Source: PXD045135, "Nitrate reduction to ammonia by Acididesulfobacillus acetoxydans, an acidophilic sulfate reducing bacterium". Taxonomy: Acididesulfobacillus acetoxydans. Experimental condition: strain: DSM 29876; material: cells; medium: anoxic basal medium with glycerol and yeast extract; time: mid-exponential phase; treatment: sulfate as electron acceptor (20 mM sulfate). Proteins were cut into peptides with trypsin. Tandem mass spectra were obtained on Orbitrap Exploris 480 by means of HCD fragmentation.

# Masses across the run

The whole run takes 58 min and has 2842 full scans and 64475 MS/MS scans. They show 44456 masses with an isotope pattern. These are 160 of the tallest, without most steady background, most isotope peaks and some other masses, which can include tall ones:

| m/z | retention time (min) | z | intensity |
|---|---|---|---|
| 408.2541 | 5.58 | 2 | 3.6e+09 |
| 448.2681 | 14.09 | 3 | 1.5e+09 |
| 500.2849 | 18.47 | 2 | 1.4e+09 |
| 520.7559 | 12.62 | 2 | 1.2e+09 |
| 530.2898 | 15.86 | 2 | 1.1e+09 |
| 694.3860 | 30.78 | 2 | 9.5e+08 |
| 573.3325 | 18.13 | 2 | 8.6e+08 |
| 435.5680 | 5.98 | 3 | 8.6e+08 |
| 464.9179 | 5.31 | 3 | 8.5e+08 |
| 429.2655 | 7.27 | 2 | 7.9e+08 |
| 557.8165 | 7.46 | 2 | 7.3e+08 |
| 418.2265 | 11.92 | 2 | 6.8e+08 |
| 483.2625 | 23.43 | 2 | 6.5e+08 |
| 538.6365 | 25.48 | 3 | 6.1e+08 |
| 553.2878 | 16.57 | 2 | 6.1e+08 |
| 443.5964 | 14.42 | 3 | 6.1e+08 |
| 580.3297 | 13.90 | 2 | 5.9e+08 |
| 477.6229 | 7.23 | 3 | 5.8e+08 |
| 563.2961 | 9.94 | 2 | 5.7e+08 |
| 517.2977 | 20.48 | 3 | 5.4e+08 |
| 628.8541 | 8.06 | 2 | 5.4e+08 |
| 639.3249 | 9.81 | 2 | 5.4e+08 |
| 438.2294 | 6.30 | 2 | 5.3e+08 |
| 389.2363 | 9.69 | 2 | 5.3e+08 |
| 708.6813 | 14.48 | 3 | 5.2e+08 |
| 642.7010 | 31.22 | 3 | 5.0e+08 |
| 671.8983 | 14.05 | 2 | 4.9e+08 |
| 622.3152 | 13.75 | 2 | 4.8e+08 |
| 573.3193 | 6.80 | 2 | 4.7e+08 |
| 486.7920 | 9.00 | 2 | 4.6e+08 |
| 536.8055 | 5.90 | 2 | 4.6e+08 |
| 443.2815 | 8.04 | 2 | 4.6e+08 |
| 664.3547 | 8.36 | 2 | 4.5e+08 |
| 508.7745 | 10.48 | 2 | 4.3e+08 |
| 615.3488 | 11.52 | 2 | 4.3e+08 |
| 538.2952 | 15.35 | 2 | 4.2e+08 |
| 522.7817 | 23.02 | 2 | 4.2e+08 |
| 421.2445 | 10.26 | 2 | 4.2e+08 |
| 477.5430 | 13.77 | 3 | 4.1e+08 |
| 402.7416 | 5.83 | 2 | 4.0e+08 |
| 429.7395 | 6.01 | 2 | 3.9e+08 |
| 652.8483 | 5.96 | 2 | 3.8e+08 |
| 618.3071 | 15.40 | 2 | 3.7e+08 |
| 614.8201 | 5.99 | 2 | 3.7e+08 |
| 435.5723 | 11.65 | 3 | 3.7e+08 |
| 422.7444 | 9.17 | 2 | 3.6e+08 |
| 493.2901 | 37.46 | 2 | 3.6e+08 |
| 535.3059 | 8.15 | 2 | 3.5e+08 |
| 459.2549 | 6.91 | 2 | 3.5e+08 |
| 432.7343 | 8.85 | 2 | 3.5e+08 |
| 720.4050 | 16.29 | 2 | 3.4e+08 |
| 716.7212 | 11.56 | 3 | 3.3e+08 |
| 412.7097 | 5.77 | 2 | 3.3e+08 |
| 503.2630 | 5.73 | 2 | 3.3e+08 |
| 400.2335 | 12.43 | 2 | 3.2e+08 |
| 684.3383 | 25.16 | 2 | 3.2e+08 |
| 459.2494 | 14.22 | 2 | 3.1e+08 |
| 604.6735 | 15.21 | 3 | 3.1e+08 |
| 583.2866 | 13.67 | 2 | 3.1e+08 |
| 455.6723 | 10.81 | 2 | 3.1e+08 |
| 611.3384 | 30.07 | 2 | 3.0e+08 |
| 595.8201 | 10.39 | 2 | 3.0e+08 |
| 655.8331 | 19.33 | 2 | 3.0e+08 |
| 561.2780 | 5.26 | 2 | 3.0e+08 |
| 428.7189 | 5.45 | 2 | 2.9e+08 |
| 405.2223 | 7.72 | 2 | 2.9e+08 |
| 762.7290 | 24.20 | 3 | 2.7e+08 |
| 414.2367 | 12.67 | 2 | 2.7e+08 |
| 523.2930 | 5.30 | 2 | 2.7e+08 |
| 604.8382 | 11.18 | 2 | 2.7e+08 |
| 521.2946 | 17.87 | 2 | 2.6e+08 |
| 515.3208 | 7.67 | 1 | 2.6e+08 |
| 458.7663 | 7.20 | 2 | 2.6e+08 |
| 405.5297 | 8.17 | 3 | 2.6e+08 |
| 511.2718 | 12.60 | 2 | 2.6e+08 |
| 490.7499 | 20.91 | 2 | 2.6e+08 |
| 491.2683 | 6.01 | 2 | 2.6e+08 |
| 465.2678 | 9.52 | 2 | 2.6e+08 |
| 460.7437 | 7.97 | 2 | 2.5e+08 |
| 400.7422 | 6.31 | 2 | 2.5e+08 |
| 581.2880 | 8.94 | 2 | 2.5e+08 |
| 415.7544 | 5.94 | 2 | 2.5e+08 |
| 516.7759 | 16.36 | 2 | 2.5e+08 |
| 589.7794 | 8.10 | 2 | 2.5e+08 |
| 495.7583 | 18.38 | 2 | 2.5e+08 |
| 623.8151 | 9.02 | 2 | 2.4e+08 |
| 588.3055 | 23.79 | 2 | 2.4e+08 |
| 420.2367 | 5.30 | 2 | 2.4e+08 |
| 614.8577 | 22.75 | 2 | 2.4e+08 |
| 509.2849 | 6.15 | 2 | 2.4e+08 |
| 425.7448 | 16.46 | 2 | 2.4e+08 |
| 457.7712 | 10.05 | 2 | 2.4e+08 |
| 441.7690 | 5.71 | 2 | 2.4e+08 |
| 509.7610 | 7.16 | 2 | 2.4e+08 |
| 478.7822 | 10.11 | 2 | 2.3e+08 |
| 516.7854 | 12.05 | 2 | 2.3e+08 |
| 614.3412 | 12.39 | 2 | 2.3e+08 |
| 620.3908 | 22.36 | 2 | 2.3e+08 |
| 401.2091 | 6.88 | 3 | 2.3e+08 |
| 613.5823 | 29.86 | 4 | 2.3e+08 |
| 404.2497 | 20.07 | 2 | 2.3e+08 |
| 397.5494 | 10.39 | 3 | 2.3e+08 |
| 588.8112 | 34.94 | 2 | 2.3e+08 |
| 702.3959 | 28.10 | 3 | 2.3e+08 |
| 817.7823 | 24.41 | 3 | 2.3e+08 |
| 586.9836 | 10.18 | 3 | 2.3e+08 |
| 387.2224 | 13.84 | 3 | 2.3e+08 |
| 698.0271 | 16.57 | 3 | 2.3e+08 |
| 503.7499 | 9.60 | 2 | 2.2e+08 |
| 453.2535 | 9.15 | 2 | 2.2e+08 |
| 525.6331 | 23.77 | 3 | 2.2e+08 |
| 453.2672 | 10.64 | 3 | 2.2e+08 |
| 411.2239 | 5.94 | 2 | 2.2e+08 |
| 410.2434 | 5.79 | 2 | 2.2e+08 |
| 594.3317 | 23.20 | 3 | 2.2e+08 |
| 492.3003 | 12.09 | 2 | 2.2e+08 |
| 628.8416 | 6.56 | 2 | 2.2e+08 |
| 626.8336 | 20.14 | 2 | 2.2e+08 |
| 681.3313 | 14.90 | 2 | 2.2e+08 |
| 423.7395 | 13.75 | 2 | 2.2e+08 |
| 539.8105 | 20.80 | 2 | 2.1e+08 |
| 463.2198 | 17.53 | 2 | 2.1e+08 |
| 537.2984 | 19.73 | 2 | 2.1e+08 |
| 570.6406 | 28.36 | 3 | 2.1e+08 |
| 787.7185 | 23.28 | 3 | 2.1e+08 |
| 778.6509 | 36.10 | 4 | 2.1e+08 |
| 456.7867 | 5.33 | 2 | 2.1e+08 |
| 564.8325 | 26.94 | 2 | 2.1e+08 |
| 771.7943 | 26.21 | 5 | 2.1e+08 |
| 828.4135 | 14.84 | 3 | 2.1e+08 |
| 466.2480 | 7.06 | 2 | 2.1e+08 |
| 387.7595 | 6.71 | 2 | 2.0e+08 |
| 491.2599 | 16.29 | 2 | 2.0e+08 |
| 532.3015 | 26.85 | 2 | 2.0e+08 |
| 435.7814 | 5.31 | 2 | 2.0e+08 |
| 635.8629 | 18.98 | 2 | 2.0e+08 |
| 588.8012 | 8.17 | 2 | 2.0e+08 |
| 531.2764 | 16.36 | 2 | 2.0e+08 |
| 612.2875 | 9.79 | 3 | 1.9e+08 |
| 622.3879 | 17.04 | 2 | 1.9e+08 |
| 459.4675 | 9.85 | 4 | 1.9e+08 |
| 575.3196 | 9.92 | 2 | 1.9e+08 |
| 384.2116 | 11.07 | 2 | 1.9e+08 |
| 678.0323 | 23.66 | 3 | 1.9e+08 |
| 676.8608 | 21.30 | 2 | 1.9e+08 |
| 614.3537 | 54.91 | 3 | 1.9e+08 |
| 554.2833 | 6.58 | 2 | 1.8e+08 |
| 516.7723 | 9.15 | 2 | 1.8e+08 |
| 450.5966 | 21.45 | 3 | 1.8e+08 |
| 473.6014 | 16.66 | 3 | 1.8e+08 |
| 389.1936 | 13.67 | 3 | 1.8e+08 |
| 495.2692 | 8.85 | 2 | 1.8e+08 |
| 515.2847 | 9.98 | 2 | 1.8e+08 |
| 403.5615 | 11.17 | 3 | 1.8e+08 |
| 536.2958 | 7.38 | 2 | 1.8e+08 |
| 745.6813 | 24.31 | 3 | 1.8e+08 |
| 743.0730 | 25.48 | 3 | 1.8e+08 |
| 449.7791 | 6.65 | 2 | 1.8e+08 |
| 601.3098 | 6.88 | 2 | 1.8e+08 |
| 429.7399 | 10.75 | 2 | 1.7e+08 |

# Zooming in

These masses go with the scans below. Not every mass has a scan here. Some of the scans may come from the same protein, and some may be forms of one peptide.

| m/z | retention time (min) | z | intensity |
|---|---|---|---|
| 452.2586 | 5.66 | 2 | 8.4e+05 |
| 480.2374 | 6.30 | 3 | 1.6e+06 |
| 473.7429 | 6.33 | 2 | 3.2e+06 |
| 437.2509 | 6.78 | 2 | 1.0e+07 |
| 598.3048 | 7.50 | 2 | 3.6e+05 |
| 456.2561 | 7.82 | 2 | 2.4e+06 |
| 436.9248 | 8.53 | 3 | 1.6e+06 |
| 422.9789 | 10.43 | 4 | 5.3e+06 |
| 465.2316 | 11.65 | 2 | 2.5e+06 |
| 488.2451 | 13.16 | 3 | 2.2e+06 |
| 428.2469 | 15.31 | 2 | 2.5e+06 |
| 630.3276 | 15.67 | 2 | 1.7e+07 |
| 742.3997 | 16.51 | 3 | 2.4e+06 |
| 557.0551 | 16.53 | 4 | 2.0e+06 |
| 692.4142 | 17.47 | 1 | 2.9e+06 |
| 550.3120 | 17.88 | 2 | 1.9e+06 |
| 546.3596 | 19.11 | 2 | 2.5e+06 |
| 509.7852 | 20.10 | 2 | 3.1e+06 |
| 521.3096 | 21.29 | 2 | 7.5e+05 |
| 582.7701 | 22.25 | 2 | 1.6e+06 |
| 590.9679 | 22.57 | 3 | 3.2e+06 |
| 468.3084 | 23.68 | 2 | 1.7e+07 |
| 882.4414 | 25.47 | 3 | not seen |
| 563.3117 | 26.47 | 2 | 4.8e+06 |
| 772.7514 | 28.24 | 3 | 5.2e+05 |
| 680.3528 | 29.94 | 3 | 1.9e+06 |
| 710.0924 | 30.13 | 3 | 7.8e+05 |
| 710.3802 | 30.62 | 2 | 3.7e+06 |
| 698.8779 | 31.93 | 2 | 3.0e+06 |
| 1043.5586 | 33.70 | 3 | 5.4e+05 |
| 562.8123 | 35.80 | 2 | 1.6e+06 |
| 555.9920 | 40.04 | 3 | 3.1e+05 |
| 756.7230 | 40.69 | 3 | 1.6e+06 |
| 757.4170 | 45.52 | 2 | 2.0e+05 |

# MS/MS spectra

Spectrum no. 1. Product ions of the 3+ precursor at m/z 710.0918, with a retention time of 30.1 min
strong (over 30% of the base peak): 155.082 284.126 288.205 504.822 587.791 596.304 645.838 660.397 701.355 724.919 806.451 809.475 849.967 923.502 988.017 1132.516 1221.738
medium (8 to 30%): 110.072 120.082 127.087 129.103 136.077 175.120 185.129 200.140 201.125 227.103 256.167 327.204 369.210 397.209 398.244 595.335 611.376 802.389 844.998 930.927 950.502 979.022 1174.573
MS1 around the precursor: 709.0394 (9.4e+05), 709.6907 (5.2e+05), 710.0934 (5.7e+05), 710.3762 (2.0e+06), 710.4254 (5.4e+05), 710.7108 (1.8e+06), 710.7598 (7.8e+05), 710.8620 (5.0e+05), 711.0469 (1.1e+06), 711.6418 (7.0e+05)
Sequences that fit:
* LAAALAPEGLPLAEIRPAVQK: 90%
Fragment matches:
y1-H2O	129.103
b2	185.129
b3	256.167
b4	327.204
y11++	611.376
y15++	809.475
y16++	844.998
y11	1221.738

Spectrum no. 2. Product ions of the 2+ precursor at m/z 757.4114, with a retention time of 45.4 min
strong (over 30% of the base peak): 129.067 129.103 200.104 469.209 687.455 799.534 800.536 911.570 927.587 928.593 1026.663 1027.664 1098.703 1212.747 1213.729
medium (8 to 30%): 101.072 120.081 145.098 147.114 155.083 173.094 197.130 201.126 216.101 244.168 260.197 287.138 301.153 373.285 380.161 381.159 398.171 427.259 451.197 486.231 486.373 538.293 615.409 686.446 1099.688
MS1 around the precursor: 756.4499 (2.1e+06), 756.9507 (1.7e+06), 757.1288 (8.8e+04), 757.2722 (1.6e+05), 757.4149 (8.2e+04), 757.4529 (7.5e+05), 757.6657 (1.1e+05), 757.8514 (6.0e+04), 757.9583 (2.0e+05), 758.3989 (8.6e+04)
Sequences that fit: unidentified
Some peaks fit a peptide that may have been co-isolated: GAATNAVQIAELLLK (2+, m/z 756.45): b2 129.067, y1 147.114, b3 200.104, y2 260.197, b4 301.153, b6 486.231, y5 615.409, y6 686.446, y7 799.534, y8 927.587

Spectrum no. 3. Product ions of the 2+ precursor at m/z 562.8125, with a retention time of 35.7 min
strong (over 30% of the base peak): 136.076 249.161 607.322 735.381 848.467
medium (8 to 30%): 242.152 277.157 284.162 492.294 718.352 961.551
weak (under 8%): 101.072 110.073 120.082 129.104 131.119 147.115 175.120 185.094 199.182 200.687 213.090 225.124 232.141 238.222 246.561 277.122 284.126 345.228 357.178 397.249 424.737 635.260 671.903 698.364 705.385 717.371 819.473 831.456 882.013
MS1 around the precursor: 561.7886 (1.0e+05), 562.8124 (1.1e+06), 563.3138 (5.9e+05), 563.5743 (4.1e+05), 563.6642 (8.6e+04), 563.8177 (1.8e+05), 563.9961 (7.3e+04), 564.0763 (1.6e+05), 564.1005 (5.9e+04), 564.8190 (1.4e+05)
Sequences that fit:
* YILQDFLGR: 99%
Fragment matches:
immonium Q	101.072
immonium F	120.082
immonium Y	136.076
y1	175.120
y2	232.141
int. LQ	242.152
a2	249.161
b2	277.157
y3	345.228
int. LQD	357.178
y7++	424.737
y4	492.294
y5	607.322
y6-H2O	717.371
y6-NH3	718.352
y6	735.381
y7	848.467
y8	961.551

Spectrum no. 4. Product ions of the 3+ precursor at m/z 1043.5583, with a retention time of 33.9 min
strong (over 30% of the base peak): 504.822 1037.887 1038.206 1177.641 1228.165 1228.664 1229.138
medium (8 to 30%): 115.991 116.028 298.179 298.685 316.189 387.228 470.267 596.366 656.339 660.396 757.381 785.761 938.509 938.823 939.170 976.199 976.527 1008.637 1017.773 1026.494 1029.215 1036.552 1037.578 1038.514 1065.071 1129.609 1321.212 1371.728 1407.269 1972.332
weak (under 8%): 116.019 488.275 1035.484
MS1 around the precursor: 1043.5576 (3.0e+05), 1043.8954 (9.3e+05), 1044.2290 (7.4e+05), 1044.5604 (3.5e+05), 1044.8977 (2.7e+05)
Sequences that fit:
* TTLATWTPKGPEFSYEPVDVSLIPPRAR: 90%
Fragment matches:
b3-H2O	298.179
y5++	298.685
b3	316.189
b4	387.228
b5-H2O	470.267
b5	488.275
y9++	504.822
y5	596.366
b6-H2O	656.339
y12++	660.396
y26+++	976.199
y26+++ M+1	976.527
y9	1008.637
y18++	1036.552
parent-NH3+++	1037.887
y19++	1065.071
y21++	1177.641
y22++	1228.165
y22++ M+1	1228.664
y23++	1321.212
y24++	1371.728

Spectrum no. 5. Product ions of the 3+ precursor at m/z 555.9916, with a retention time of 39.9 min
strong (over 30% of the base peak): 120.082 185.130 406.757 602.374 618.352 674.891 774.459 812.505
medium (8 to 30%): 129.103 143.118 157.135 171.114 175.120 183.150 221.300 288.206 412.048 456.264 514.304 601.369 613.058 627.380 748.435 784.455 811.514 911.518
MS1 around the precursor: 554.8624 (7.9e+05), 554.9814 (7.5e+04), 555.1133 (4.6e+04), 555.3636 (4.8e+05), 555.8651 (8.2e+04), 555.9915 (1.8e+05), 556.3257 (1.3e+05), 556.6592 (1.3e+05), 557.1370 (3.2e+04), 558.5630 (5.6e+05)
Sequences that fit:
* VAFLGGPLHFLPELR: 99%
Fragment matches:
immonium F	120.082
a2	143.118
b2	171.114
y1	175.120
y2	288.206
y7++	456.264
y4	514.304
y11++	618.352
y5	627.380
y12++	674.891
y13++	748.435
y6	774.459
y7	911.518

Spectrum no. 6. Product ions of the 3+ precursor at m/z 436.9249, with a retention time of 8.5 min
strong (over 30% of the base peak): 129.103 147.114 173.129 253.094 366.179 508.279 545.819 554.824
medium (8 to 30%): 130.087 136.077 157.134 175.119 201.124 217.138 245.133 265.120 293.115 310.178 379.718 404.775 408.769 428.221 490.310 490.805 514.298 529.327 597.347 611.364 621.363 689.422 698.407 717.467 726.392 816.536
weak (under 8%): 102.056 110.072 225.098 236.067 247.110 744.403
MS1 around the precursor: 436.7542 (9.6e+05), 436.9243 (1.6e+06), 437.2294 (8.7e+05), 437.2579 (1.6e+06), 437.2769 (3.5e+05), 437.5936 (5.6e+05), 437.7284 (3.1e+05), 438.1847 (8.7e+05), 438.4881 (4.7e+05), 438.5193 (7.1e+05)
Sequences that fit:
* SLEYVSKNKIK: 99%
Fragment matches:
immonium E	102.056
y1-H2O	129.103
y1-NH3	130.087
immonium Y	136.077
y1	147.114
a2	173.129
b2	201.124
int. EY-CO	265.120
int. EY	293.115
y7++	408.769
y8++	490.310
y9-H2O++	545.819
y9++	554.824
y10++	611.364
y6	717.467
y7	816.536

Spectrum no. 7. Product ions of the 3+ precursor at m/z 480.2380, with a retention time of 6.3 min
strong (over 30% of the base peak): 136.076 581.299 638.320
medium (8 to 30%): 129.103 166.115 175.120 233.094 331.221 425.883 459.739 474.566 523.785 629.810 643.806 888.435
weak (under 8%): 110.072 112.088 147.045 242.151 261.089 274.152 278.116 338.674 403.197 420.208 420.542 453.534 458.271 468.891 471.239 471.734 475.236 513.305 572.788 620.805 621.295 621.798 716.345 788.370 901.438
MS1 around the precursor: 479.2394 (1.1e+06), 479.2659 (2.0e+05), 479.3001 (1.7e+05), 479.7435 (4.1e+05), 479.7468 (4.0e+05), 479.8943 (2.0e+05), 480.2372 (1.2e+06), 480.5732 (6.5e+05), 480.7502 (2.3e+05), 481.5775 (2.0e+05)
Sequences that fit:
* YNDKLEETDRR: 99%
Fragment matches:
immonium R-NH3	112.088
immonium Y	136.076
y2++	166.115
y1	175.120
b2-NH3	261.089
y4++	274.152
b2	278.116
y2	331.221
y5++	338.674
y6++	403.197
y10+++	425.883
y7++	459.739
parent-NH3+++	474.566
y8++	523.785
y9-NH3++	572.788
y9++	581.299
y10-NH3++	629.810
y10++	638.320
y7-NH3	901.438

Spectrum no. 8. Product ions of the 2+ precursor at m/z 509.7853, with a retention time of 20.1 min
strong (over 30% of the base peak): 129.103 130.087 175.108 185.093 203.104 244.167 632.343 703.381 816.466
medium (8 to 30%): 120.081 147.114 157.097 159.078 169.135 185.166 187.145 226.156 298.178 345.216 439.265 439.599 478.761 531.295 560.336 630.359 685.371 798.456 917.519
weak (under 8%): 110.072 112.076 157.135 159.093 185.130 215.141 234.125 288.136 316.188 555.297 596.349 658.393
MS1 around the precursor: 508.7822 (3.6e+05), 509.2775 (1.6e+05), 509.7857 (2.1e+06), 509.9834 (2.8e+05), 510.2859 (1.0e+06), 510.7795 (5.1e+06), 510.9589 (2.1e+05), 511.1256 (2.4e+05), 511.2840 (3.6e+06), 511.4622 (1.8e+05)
Sequences that fit:
* TTLATWTPK: 99%
Fragment matches:
y1-H2O	129.103
y1-NH3	130.087
y1	147.114
int. LA-CO	157.135
immonium W	159.093
a2	175.108
b2-H2O	185.093
int. LA	185.130
int. TL-CO	187.145
b2	203.104
int. TL	215.141
y2-H2O	226.156
y2	244.167
int. TW	288.136
b3-H2O	298.178
b3	316.188
y3	345.216
y4	531.295
y5	632.343
y6-H2O	685.371
y6	703.381
y7-H2O	798.456
y7	816.466
y8	917.519

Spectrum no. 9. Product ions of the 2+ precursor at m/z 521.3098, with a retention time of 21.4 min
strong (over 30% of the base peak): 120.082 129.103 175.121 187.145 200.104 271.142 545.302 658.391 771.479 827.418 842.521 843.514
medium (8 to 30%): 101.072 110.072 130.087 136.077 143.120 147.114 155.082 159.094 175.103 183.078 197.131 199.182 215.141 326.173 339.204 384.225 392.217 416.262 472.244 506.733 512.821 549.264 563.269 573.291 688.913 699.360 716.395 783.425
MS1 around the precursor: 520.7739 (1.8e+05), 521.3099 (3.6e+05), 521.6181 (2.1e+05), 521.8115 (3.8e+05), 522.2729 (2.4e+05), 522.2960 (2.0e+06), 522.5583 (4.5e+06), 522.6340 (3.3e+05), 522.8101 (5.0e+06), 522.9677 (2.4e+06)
Sequences that fit:
* AQAILEGALR: 99%
Fragment matches:
immonium Q	101.072
y1	175.121
b2-NH3	183.078
b2	200.104
b3	271.142
b4	384.225
y4	416.262
y5	545.302
y6	658.391
y7	771.479
y8	842.521

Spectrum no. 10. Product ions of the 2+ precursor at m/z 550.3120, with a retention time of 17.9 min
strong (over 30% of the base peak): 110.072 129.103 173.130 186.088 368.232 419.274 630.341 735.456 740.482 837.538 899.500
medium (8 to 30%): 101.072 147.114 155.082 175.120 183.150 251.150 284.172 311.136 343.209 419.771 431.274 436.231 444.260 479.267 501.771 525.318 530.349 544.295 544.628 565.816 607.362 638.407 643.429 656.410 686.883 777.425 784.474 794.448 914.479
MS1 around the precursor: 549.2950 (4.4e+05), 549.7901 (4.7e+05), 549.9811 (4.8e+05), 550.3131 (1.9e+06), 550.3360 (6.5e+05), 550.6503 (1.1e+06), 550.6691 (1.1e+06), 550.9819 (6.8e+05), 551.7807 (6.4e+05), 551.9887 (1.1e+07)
Sequences that fit:
* TVDQSLLPAR: 99%
Fragment matches:
immonium Q	101.072
a2	173.130
y1	175.120
y3	343.209
y6-H2O	638.407
y6	656.410
y7	784.474
y8	899.500
Likely interfering peptide: ANLHILDHPLIQHK (3+, m/z 550.32): y1 147.114, b2 186.088, y2 284.172, b4 436.231, y4 525.318, y6 735.456, b7 777.425

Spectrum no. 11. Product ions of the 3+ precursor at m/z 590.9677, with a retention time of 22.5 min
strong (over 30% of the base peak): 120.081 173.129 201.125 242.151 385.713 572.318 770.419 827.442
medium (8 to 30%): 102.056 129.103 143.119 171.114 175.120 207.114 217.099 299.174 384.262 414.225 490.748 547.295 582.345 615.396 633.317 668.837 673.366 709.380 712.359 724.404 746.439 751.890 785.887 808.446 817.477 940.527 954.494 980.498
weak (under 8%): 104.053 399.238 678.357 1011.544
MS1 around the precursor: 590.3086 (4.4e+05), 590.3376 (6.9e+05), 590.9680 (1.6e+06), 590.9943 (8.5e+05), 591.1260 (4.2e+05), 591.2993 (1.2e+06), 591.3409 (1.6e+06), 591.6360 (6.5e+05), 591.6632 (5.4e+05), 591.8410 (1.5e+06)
Sequences that fit:
* TVFSAGDLGDVHPNSVR: 99%
Fragment matches:
immonium F	120.081
int. LG-CO	143.119
int. LG	171.114
a2	173.129
y1	175.120
b2	201.125
y9++	490.748
y10++	547.295
y5	572.318
y12++	633.317
y13++	668.837
y6	709.380
y14++	712.359
y15++	785.887
y7	808.446
y9	980.498
Likely interfering peptide: RIEPLDTEAMAQIRK (3+, m/z 590.99): b3 399.238, y5 615.396, b6 724.404, y6 746.439, y7 817.477, b8 954.494

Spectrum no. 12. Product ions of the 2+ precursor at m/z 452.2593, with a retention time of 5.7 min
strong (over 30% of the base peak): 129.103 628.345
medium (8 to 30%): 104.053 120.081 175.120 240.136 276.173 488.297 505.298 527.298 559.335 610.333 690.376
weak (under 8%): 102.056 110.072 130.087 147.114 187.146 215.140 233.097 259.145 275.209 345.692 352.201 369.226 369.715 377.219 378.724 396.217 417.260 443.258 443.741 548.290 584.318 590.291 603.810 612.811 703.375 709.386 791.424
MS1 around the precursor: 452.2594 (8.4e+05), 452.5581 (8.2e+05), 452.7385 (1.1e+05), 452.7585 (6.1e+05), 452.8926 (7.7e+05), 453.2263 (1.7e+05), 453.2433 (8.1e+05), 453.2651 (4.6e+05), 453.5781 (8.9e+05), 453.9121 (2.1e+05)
Sequences that fit:
* FKTGTPPR: 99%
Fragment matches:
immonium F	120.081
y1	175.120
b2-NH3	259.145
b2	276.173
y3-NH3	352.201
y3	369.226
y7-H2O++	369.715
b3	377.219
y7++	378.724
parent-NH3++	443.741
y5	527.298
y6-H2O	610.333
y6	628.345

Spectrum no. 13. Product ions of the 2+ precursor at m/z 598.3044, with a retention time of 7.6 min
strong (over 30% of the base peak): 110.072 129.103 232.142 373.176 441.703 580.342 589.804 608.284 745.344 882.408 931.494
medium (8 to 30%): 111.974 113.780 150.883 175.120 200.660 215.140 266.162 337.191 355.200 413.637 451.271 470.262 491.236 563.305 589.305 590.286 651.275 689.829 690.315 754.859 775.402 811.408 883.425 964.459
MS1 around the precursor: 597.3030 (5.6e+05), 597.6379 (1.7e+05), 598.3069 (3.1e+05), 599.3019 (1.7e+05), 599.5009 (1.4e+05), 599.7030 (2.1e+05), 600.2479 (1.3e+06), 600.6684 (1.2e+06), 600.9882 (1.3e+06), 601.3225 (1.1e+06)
Sequences that fit:
* LTVHHFNDGR: 99%
Fragment matches:
immonium H	110.072
y1	175.120
b2	215.140
y2	232.142
y6++	373.176
y7++	441.703
b4	451.271
y8++	491.236
parent-H2O++	589.305
parent-NH3++	589.804
y5	608.284
y6	745.344
y7	882.408
b8	964.459

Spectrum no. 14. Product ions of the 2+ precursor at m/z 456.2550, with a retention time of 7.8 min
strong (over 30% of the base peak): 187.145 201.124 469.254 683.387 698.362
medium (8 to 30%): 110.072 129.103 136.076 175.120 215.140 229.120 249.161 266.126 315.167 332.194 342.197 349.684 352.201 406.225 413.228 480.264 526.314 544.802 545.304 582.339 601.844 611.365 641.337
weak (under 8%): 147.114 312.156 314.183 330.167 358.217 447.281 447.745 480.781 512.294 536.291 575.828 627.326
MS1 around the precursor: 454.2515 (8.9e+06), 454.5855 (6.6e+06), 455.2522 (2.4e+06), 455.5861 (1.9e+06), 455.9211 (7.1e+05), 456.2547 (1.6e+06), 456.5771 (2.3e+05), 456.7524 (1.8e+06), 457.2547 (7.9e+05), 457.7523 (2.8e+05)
Sequences that fit:
* DLTLHQGK: 99%
Fragment matches:
immonium H	110.072
y1-H2O	129.103
y1	147.114
int. LT-CO	187.145
a2	201.124
int. LT	215.140
b2	229.120
int. HQ	266.126
b3-H2O	312.156
y3-H2O	314.183
y3-NH3	315.167
b3	330.167
y3	332.194
y6++	342.197
int. TLH	352.201
parent-NH3++	447.745
y4	469.254
y5	582.339
y6	683.387

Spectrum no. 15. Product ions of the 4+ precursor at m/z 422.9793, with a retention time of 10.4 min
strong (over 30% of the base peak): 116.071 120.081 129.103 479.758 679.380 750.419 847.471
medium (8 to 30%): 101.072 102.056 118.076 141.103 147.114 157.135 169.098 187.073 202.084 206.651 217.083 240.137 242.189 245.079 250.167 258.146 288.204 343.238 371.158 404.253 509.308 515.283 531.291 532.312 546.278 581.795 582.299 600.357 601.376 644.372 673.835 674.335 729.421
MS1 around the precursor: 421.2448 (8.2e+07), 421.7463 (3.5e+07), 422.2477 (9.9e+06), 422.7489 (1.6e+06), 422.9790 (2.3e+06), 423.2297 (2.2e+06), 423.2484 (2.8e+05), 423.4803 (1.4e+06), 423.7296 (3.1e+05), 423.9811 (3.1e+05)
Sequences that fit:
* IKTPSADEPAFQKEK: 99%
Fragment matches:
immonium Q	101.072
immonium E	102.056
immonium F	120.081
y1-H2O	129.103
int. PA-CO	141.103
y1	147.114
int. PA	169.098
int. AD	187.073
int. DE-CO	217.083
b2	242.189
int. DE	245.079
y2-H2O	258.146
b3	343.238
int. PSAD	371.158
y3	404.253
y8-H2O++	479.758
b5-H2O	509.308
y4-NH3	515.283
y4	532.312
y9++	546.278
y10++	581.795
y10++ M+1	582.299
y12++	673.835
y12++ M+1	674.335
y5	679.380
y6	750.419
y7	847.471

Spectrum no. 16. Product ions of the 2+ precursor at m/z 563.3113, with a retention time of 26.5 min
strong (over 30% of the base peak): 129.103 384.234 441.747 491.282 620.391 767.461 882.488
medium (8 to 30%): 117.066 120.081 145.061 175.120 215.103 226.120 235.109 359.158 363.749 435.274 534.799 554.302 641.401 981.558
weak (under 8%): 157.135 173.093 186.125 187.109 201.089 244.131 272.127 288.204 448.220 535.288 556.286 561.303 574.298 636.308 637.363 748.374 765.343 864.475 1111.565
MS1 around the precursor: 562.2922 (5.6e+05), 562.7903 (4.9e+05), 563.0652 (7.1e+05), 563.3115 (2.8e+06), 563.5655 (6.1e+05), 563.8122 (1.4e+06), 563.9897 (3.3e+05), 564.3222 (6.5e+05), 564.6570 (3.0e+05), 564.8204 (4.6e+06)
Sequences that fit:
* GSVDFGKFLR: 99%
Fragment matches:
a2	117.066
immonium F	120.081
b2	145.061
y1	175.120
int. GK	186.125
int. SV	187.109
int. VD	215.103
b3-H2O	226.120
b3	244.131
y2	288.204
b4	359.158
y6++	384.234
y3	435.274
y7++	441.747
int. DFGK	448.220
y8++	491.282
y9++	534.799
parent-H2O++	554.302
y5	620.391
y6	767.461
y7-H2O	864.475
y7	882.488
y8	981.558

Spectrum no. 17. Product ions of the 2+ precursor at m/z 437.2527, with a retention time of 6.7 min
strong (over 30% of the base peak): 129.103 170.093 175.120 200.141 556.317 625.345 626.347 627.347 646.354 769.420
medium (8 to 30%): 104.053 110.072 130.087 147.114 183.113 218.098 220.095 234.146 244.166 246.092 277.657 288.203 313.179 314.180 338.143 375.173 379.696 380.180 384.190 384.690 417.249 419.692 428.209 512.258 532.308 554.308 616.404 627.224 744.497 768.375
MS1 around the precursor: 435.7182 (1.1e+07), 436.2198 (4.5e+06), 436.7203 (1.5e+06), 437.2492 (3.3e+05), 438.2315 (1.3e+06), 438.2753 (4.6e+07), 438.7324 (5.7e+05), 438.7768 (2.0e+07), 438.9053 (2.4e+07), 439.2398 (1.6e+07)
Sequences that fit: unidentified

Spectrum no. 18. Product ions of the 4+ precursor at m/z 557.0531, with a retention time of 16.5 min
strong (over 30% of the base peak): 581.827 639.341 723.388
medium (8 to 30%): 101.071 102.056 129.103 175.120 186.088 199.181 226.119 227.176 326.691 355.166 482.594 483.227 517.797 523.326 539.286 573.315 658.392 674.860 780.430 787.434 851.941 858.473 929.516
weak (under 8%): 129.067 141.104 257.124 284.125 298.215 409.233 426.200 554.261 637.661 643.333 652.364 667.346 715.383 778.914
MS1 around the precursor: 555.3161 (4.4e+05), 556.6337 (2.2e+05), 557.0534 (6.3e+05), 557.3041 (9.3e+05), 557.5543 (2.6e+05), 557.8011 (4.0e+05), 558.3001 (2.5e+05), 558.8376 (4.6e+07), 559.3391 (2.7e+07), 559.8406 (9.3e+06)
Sequences that fit:
* IIAPQEQPADQGGEILRPHR: 99%
Fragment matches:
immonium Q	101.071
immonium E	102.056
y1	175.120
int. QG	186.088
a2	199.181
int. PQ	226.119
b2	227.176
int. PAD	284.125
b3	298.215
int. PQE	355.166
y3	409.233
int. APQE	426.200
y13+++	482.594
y9++	517.797
b5	523.326
y10-NH3++	573.315
y10++	581.827
y11++	639.341
y17+++	643.333
b6	652.364
y12++	674.860
y13++	723.388
b7	780.430
y15++	851.941

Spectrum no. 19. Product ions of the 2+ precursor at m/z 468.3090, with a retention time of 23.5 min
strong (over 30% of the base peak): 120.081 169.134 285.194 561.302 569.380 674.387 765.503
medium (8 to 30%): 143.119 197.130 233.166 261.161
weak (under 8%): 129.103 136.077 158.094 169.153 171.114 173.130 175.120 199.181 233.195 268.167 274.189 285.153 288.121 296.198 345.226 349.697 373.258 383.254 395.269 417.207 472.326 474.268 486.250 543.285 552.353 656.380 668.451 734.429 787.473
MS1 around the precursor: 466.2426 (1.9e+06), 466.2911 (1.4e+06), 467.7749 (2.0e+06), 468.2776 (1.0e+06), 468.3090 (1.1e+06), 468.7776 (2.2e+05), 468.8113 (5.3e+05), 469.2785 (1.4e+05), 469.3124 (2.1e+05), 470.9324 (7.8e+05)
Sequences that fit:
* GIPVPVVVR: 99%
Fragment matches:
a2	143.119
y1-NH3	158.094
int. PV-CO	169.134
b2	171.114
y1	175.120
int. PV	197.130
b3	268.167
y2	274.189
y5++	285.194
int. VPV	296.198
y3	373.258
y7++	383.254
int. VPVV	395.269
y4	472.326
y5-NH3	552.353
y5	569.380
y6	668.451
y7	765.503
Likely interfering peptide: FLISEAVR (2+, m/z 467.77): b2 261.161, y3 345.226, y4 474.268, y5 561.302, y6 674.387, y7 787.473

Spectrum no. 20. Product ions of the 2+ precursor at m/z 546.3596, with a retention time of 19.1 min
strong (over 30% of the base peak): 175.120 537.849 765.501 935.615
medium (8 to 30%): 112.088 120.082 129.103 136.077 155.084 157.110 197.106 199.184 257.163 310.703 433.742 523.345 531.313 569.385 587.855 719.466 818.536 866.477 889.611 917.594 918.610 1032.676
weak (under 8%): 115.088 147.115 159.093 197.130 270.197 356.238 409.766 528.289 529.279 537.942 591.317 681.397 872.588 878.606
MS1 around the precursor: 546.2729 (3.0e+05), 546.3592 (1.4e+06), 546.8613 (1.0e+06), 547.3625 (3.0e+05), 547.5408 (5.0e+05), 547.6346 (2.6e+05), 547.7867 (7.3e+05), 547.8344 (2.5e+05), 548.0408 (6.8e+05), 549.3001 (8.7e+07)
Relative to scan 19, this peptide measures about 156.10 Da heavier. Recurring here: that scan's y1, y5 and y7.
Sequences that fit:
* RGIPVPVVVR: 99%
Fragment matches:
immonium R-NH3	112.088
y1-H2O	157.110
y1	175.120
b2-NH3	197.106
int. PV	197.130
y2-NH3	257.163
b6++	310.703
y3-NH3	356.238
b8++	409.766
b5	523.345
parent-NH3++	537.849
y5	569.385
b7	719.466
y7	765.501
b8	818.536
y8	878.606
a9	889.611
b9	917.594
y9	935.615

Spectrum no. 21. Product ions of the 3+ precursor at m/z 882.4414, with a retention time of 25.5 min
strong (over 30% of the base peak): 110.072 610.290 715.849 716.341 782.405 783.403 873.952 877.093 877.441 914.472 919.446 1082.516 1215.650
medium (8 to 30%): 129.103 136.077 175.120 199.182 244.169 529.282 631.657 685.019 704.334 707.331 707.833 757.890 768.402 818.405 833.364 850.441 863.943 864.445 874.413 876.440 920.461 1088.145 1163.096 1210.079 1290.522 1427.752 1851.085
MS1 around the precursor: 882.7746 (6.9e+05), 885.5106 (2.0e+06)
Sequences that fit:
* ILGLDTRPSFDPNHYTSTTPEQR: 90%
Fragment matches:
immonium H	110.072
immonium Y	136.077
y1	175.120
a2	199.182
y4	529.282
y10++	610.290
y12-NH3++	707.331
y12++	715.849
b14++	782.405
y7	818.405
b15++	863.943
b15++ M+1	864.445
parent-H2O+++	876.440
b16++	914.472
y8	919.446
y9	1082.516
y21++	1210.079
b11	1215.650

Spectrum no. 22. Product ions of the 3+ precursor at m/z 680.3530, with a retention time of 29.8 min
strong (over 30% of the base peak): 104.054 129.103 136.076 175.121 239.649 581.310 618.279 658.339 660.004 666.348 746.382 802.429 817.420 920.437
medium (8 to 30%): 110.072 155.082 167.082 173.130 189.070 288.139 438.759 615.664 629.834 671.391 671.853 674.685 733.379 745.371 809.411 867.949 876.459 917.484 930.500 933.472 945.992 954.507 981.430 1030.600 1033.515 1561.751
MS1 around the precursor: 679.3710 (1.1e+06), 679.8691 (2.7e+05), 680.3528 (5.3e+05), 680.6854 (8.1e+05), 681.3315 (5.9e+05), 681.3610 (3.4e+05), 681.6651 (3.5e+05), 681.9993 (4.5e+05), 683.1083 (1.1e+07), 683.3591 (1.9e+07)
Sequences that fit:
* MGVMFNRTPEGLLDFRR: 90%
Fragment matches:
immonium M	104.054
y1	175.121
b2	189.070
y3++	239.649
b3	288.139
y7++	438.759
y13-NH3++	802.429
y14-NH3++	867.949
y14++	876.459
y15-NH3++	917.484
y16-NH3++	945.992
y16++	954.507
b14	1561.751

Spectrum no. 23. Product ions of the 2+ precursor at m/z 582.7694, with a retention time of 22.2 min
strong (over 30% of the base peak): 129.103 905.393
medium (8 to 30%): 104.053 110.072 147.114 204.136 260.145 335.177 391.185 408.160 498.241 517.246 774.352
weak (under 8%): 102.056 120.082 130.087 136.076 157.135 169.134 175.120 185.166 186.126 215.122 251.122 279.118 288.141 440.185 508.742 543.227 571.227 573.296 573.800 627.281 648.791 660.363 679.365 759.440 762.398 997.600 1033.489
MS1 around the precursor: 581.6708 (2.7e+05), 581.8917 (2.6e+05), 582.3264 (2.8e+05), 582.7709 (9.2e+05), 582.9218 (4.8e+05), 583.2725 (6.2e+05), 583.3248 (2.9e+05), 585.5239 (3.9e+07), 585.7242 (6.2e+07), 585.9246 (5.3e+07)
Sequences that fit:
* MKMFEYMGK: 99%
Fragment matches:
immonium E	102.056
immonium M	104.053
immonium F	120.082
y1-H2O	129.103
y1-NH3	130.087
immonium Y	136.076
y1	147.114
y2-H2O	186.126
y2	204.136
int. MF-CO	251.122
b2	260.145
int. MF	279.118
y3	335.177
b3	391.185
int. MFE	408.160
int. FEY	440.185
y4	498.241
y8++	517.246
int. MFEY	571.227
y5	627.281
y6	774.352
y7	905.393
y8	1033.489

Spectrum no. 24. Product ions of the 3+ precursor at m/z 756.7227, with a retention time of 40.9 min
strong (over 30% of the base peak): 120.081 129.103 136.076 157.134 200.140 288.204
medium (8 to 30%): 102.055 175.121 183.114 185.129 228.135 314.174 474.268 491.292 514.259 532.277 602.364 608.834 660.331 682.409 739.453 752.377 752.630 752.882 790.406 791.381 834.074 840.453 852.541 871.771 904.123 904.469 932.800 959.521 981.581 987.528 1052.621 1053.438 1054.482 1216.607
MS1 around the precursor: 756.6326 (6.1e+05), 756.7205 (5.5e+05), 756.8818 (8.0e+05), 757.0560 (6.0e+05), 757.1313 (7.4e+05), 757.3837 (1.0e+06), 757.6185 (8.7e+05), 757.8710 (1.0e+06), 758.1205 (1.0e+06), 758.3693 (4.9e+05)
Sequences that fit:
* AILREVGIEAYDFMQDAAQK: 90%
Fragment matches:
immonium E	102.055
immonium F	120.081
y1-H2O	129.103
immonium Y	136.076
a2	157.134
b2	185.129
int. IEA	314.174
b9++	491.292
y5-H2O	514.259
y5	532.277
y6	660.331
b7	739.453
y7	791.381
b8	852.541
b9	981.581
b10	1052.621

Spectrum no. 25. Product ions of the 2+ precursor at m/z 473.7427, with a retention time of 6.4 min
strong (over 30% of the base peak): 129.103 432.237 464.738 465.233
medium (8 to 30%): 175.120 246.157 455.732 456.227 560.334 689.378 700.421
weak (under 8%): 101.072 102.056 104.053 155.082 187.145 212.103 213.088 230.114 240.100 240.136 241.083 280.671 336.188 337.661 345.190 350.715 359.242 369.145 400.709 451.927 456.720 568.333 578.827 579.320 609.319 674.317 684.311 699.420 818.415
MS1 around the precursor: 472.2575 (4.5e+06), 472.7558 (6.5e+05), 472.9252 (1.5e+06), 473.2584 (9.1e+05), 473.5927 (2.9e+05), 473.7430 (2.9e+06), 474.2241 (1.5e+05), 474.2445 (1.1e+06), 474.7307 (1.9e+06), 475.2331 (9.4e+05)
Sequences that fit:
* QEEKWAR: 99%
Fragment matches:
a1	101.072
immonium E	102.056
y1	175.120
a2	230.114
b2-H2O	240.100
b2-NH3	241.083
y2	246.157
y4++	280.671
y5-H2O++	336.188
y5++	345.190
b3-H2O	369.145
y6-H2O++	400.709
y3	432.237
parent-H2O++	464.738
parent-NH3++	465.233
y4	560.334
y5	689.378
y6	818.415

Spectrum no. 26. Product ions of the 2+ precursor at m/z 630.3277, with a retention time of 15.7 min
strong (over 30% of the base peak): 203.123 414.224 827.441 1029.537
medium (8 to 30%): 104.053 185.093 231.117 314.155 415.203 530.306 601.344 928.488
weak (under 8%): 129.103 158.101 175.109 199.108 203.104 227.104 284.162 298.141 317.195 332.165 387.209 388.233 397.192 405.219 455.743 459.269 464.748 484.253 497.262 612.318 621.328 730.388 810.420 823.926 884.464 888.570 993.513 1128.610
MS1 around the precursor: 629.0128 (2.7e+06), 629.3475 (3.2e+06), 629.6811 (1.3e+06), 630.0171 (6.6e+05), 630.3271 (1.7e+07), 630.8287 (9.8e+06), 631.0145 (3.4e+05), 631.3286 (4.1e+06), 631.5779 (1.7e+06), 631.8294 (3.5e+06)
Sequences that fit:
* MVTTPEAAAAAAR: 99%
Fragment matches:
immonium M	104.053
int. TT-CO	175.109
int. TT-H2O	185.093
int. TP	199.108
int. TT	203.104
a2	203.123
int. PE	227.104
b2	231.117
int. PEA	298.141
b3-H2O	314.155
y3	317.195
b3	332.165
y4	388.233
y9-H2O++	405.219
y9++	414.224
b4-H2O	415.203
y10-H2O++	455.743
y5	459.269
y10++	464.748
y6	530.306
y7	601.344
parent-H2O++	621.328
y8	730.388
y9-NH3	810.420
y9	827.441
y10	928.488
y11	1029.537
y12	1128.610

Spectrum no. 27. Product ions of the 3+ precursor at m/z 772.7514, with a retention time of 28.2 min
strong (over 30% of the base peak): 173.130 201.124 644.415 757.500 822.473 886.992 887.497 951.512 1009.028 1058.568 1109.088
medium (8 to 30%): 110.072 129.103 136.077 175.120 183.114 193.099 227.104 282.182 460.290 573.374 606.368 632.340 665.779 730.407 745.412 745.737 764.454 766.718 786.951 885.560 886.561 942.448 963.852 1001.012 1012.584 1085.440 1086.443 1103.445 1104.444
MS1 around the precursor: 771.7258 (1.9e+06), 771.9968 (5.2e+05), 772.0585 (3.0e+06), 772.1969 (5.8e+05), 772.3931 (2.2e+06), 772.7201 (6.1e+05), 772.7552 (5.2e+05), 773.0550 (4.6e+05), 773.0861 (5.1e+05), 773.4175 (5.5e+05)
Sequences that fit:
* VTVDEEALYRQPGLLQVTER: 99%
Fragment matches:
immonium Y	136.077
a2	173.130
y1	175.120
b2-H2O	183.114
b2	201.124
b3-H2O	282.182
y5	632.340
y12++	730.407
y13++	786.951
y14++	822.473
y15++	886.992
y15++ M+1	887.497
y16++	951.512
y17++	1009.028
y9	1012.584
y18++	1058.568
y19++	1109.088
Likely interfering peptide: YQQHEGDTGSPEVQIALLTAR (3+, m/z 771.73): y4 460.290, y5 573.374, y6 644.415, y7 757.500, y8 885.560, b10 1103.445

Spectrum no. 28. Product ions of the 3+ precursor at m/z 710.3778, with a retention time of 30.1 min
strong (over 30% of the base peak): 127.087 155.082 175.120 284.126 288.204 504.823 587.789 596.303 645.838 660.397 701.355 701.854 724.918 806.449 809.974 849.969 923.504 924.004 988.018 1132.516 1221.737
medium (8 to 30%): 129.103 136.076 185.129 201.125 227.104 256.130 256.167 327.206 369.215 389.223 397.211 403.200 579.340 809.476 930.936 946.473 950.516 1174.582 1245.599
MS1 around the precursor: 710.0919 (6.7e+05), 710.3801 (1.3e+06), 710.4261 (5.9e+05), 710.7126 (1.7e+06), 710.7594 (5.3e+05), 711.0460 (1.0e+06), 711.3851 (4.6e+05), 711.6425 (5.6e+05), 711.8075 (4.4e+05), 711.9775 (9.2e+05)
Sequences that fit:
* GPEFSYEPVDVSLIPPRAR: 90%
Fragment matches:
a2	127.087
immonium Y	136.076
b2	155.082
y1	175.120
int. SL	201.125
int. PE	227.104
a3	256.130
b3	284.126
y9++	504.823
y5-NH3	579.340
y12++	660.397
y13++	724.918
y14++	806.449
y15++	849.969
y16++	923.504
y16++ M+1	924.004
y17++	988.018

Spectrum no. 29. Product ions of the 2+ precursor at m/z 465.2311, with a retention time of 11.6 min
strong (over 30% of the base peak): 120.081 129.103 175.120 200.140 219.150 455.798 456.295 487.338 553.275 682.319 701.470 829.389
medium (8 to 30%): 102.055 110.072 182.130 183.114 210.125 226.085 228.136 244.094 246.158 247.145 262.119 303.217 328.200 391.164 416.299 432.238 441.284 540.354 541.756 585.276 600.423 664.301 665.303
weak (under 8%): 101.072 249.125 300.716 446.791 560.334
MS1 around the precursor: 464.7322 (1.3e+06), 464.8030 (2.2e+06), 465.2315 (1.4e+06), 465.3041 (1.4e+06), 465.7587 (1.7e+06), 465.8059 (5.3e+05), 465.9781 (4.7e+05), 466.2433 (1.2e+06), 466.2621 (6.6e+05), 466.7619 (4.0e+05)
Compared with scan 25, the neutral mass is about 17.02 Da lighter. Shared peaks include scan 25's y1, y2, y3 and y4.
Sequences that fit:
* (pyro)-QEEKWAR: 85%
* VFENTYR via the M+1 peak: 10%
The fragments do not clearly separate these candidates.
Fragment matches (top candidate):
immonium Q	101.072
immonium E	102.055
y1	175.120
y2	246.158
y3	432.238
y4	560.334
Likely interfering peptide: QVTLAIKR (2+, m/z 464.80): b2 228.136, y2 303.217, y3 416.299, y4 487.338, y5 600.423, y6 701.470

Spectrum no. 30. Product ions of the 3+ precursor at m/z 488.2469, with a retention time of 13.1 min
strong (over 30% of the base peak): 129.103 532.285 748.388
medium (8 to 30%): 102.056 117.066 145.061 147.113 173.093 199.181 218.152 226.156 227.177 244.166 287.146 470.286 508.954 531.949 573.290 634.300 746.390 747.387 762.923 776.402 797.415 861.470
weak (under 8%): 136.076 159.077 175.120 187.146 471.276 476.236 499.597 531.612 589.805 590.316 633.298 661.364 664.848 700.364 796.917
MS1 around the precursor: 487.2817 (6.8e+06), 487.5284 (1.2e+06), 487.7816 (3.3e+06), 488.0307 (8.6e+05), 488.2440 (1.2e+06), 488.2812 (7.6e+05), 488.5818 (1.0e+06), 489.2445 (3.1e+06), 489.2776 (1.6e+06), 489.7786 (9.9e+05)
Sequences that fit:
* SGGIKFADNPEEAK: 99%
Fragment matches:
immonium E	102.056
a2	117.066
y1-H2O	129.103
b2	145.061
y1	147.113
y2	218.152
y5++	287.146
y4	476.236
y5	573.290
b7	661.364
b8	776.402

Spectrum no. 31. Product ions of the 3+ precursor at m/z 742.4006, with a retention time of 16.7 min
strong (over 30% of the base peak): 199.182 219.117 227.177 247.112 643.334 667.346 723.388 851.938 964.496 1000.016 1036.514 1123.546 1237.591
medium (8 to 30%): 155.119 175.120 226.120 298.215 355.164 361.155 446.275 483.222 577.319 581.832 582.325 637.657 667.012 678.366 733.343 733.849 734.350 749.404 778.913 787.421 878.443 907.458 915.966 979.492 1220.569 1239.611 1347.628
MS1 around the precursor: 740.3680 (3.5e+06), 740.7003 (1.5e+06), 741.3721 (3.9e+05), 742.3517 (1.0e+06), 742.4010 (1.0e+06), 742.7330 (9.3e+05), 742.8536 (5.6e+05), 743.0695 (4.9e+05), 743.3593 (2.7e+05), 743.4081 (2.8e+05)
Same neutral mass as scan 18, at another charge and at about the same time. Shared peaks include scan 18's b2, b3, y1, y10++, y13++, y15++ and y17+++.
Sequences that fit:
* IIAPQEQPADQGGEILRPHR: 90%
Fragment matches:
y1	175.120
a2	199.182
b2	227.177
b3	298.215
int. PQE	355.164
int. PQEQ	483.222
y10++	581.832
y17+++	643.334
y18+++	667.012
y18+++ M+1	667.346
y13++	723.388
y14-NH3++	778.913
y14++	787.421
y15++	851.938
y16-NH3++	907.458
y16++	915.966
y17++	964.496
y18++	1000.016
Likely interfering peptide: M(ox)VNSGTEATMSALR (2+, m/z 742.35): b2 247.112, b3 361.155, y4 446.275, y5 577.319, y6 678.366, y7 749.404, y8 878.443, y9 979.492, y10 1036.514, y11 1123.546, y12 1237.591

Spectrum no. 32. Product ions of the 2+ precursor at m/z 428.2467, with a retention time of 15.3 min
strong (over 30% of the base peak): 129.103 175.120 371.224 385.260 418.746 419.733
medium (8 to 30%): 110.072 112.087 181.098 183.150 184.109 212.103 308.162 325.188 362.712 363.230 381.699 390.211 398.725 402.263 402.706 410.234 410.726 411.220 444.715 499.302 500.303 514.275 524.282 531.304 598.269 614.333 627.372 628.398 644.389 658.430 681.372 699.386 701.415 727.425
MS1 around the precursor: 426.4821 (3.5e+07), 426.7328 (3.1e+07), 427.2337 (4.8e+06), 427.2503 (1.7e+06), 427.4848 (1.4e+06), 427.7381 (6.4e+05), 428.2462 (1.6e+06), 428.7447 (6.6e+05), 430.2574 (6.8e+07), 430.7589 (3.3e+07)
Sequences that fit:
* NPLEARR: 98%
Fragment matches:
immonium R-NH3	112.087
y1	175.120
a2	184.109
b2	212.103
b3-NH3	308.162
b3	325.188
y6-NH3++	362.712
y6++	371.224
y3	402.263
parent-NH3++	419.733
y4-NH3	514.275
y4	531.304
y5-NH3	627.372
y5	644.389
b6	681.372

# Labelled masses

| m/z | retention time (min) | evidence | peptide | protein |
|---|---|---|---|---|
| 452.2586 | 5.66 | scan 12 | FKTGTPPR | mnmG |
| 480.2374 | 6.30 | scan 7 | YNDKLEETDRR | succinate dehydrogenase (A0A8S0X5Q6) |
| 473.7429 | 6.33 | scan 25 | QEEKWAR | succinate dehydrogenase (A0A8S0X5Q6) |
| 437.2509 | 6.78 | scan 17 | unknown | - |
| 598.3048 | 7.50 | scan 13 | LTVHHFNDGR | CoA-substrate-specific enzyme activase domain protein (A0A8S0W230) |
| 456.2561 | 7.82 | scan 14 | DLTLHQGK | CoA-substrate-specific enzyme activase domain protein (A0A8S0W230) |
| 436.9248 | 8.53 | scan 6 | SLEYVSKNKIK | succinate dehydrogenase (A0A8S0X5Q6) |
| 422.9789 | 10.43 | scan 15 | IKTPSADEPAFQKEK | succinate dehydrogenase (A0A8S0X5Q6) |
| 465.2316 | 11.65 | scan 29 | (pyro)-QEEKWAR | succinate dehydrogenase (A0A8S0X5Q6) |
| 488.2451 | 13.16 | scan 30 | SGGIKFADNPEEAK | sucC |
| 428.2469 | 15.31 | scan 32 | NPLEARR | short-chain-enoyl-CoA hydratase (A0A8S0W3R2) |
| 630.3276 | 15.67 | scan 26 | MVTTPEAAAAAAR | sucC |
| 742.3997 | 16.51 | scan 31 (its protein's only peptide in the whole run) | IIAPQEQPADQGGEILRPHR | ruvB (rests on one peptide) |
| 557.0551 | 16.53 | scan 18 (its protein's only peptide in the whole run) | IIAPQEQPADQGGEILRPHR | ruvB (rests on one peptide) |
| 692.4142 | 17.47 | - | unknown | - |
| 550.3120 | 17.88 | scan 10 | TVDQSLLPAR | Penicillin binding protein transpeptidase domain (A0A8S0X5R9) |
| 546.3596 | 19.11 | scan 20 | RGIPVPVVVR | sucC |
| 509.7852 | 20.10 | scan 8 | TTLATWTPK | succinate dehydrogenase (A0A8S0X5Q6) |
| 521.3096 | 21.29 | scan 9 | AQAILEGALR | Penicillin binding protein transpeptidase domain (A0A8S0X5R9) |
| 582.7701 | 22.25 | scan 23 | MKMFEYMGK | sucC |
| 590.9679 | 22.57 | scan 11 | TVFSAGDLGDVHPNSVR | L-serine deaminase (A0A8S0WQN3) |
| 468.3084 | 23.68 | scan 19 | GIPVPVVVR | sucC |
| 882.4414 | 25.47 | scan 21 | ILGLDTRPSFDPNHYTSTTPEQR | Penicillin binding protein transpeptidase domain (A0A8S0X5R9) |
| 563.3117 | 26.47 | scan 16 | GSVDFGKFLR | mnmG |
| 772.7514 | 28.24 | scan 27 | VTVDEEALYRQPGLLQVTER | sucC |
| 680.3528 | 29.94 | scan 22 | MGVMFNRTPEGLLDFRR | succinate dehydrogenase (A0A8S0X5Q6) |
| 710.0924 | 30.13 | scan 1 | LAAALAPEGLPLAEIRPAVQK | CoA-substrate-specific enzyme activase domain protein (A0A8S0W230) |
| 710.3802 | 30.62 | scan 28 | GPEFSYEPVDVSLIPPRAR | succinate dehydrogenase (A0A8S0X5Q6) |
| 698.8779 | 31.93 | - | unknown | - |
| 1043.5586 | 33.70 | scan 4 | TTLATWTPKGPEFSYEPVDVSLIPPRAR | succinate dehydrogenase (A0A8S0X5Q6) |
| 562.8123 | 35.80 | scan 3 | YILQDFLGR | 5TM C-terminal transporter carbon starvation CstA (A0A8S0W7A3) |
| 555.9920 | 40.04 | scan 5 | VAFLGGPLHFLPELR | CoA-substrate-specific enzyme activase domain protein (A0A8S0W230) |
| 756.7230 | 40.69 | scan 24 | AILREVGIEAYDFMQDAAQK | sucC |
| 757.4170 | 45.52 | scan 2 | unknown | - |

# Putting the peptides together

- Scans 1, 5, 13 and 14: 4 peptides of CoA-substrate-specific enzyme activase domain protein (DEACI_0520, A0A8S0W230). These scans cover residues 209-223, 310-317, 613-622 and 803-823 of its 1408 residues.
- Scans 4, 6, 7, 8, 15, 22, 25, 28 and 29: 8 peptides of succinate dehydrogenase (DEACI_2530, A0A8S0X5Q6). These scans cover residues 97-113, 403-426, 429-435, 465-475 and 545-572 of its 577 residues.
- Scans 9, 10 and 21: 3 peptides of Penicillin binding protein transpeptidase domain (DEACI_2550, A0A8S0X5R9). These scans cover residues 51-60, 268-290 and 563-572 of its 672 residues.
- Scans 12 and 16: 2 peptides of tRNA uridine 5-carboxymethylaminomethyl modification enzyme MnmG (mnmG, A0A8S0XAH6). These scans cover residues 198-205 and 209-218 of its 637 residues.
- Scans 19, 20, 23, 24, 26, 27 and 30: 7 peptides of Succinate--CoA ligase [ADP-forming] subunit beta (sucC, A0A8S0WFY4). These scans cover residues 1-9, 24-36, 56-69, 206-225, 325-334 and 345-364 of its 371 residues.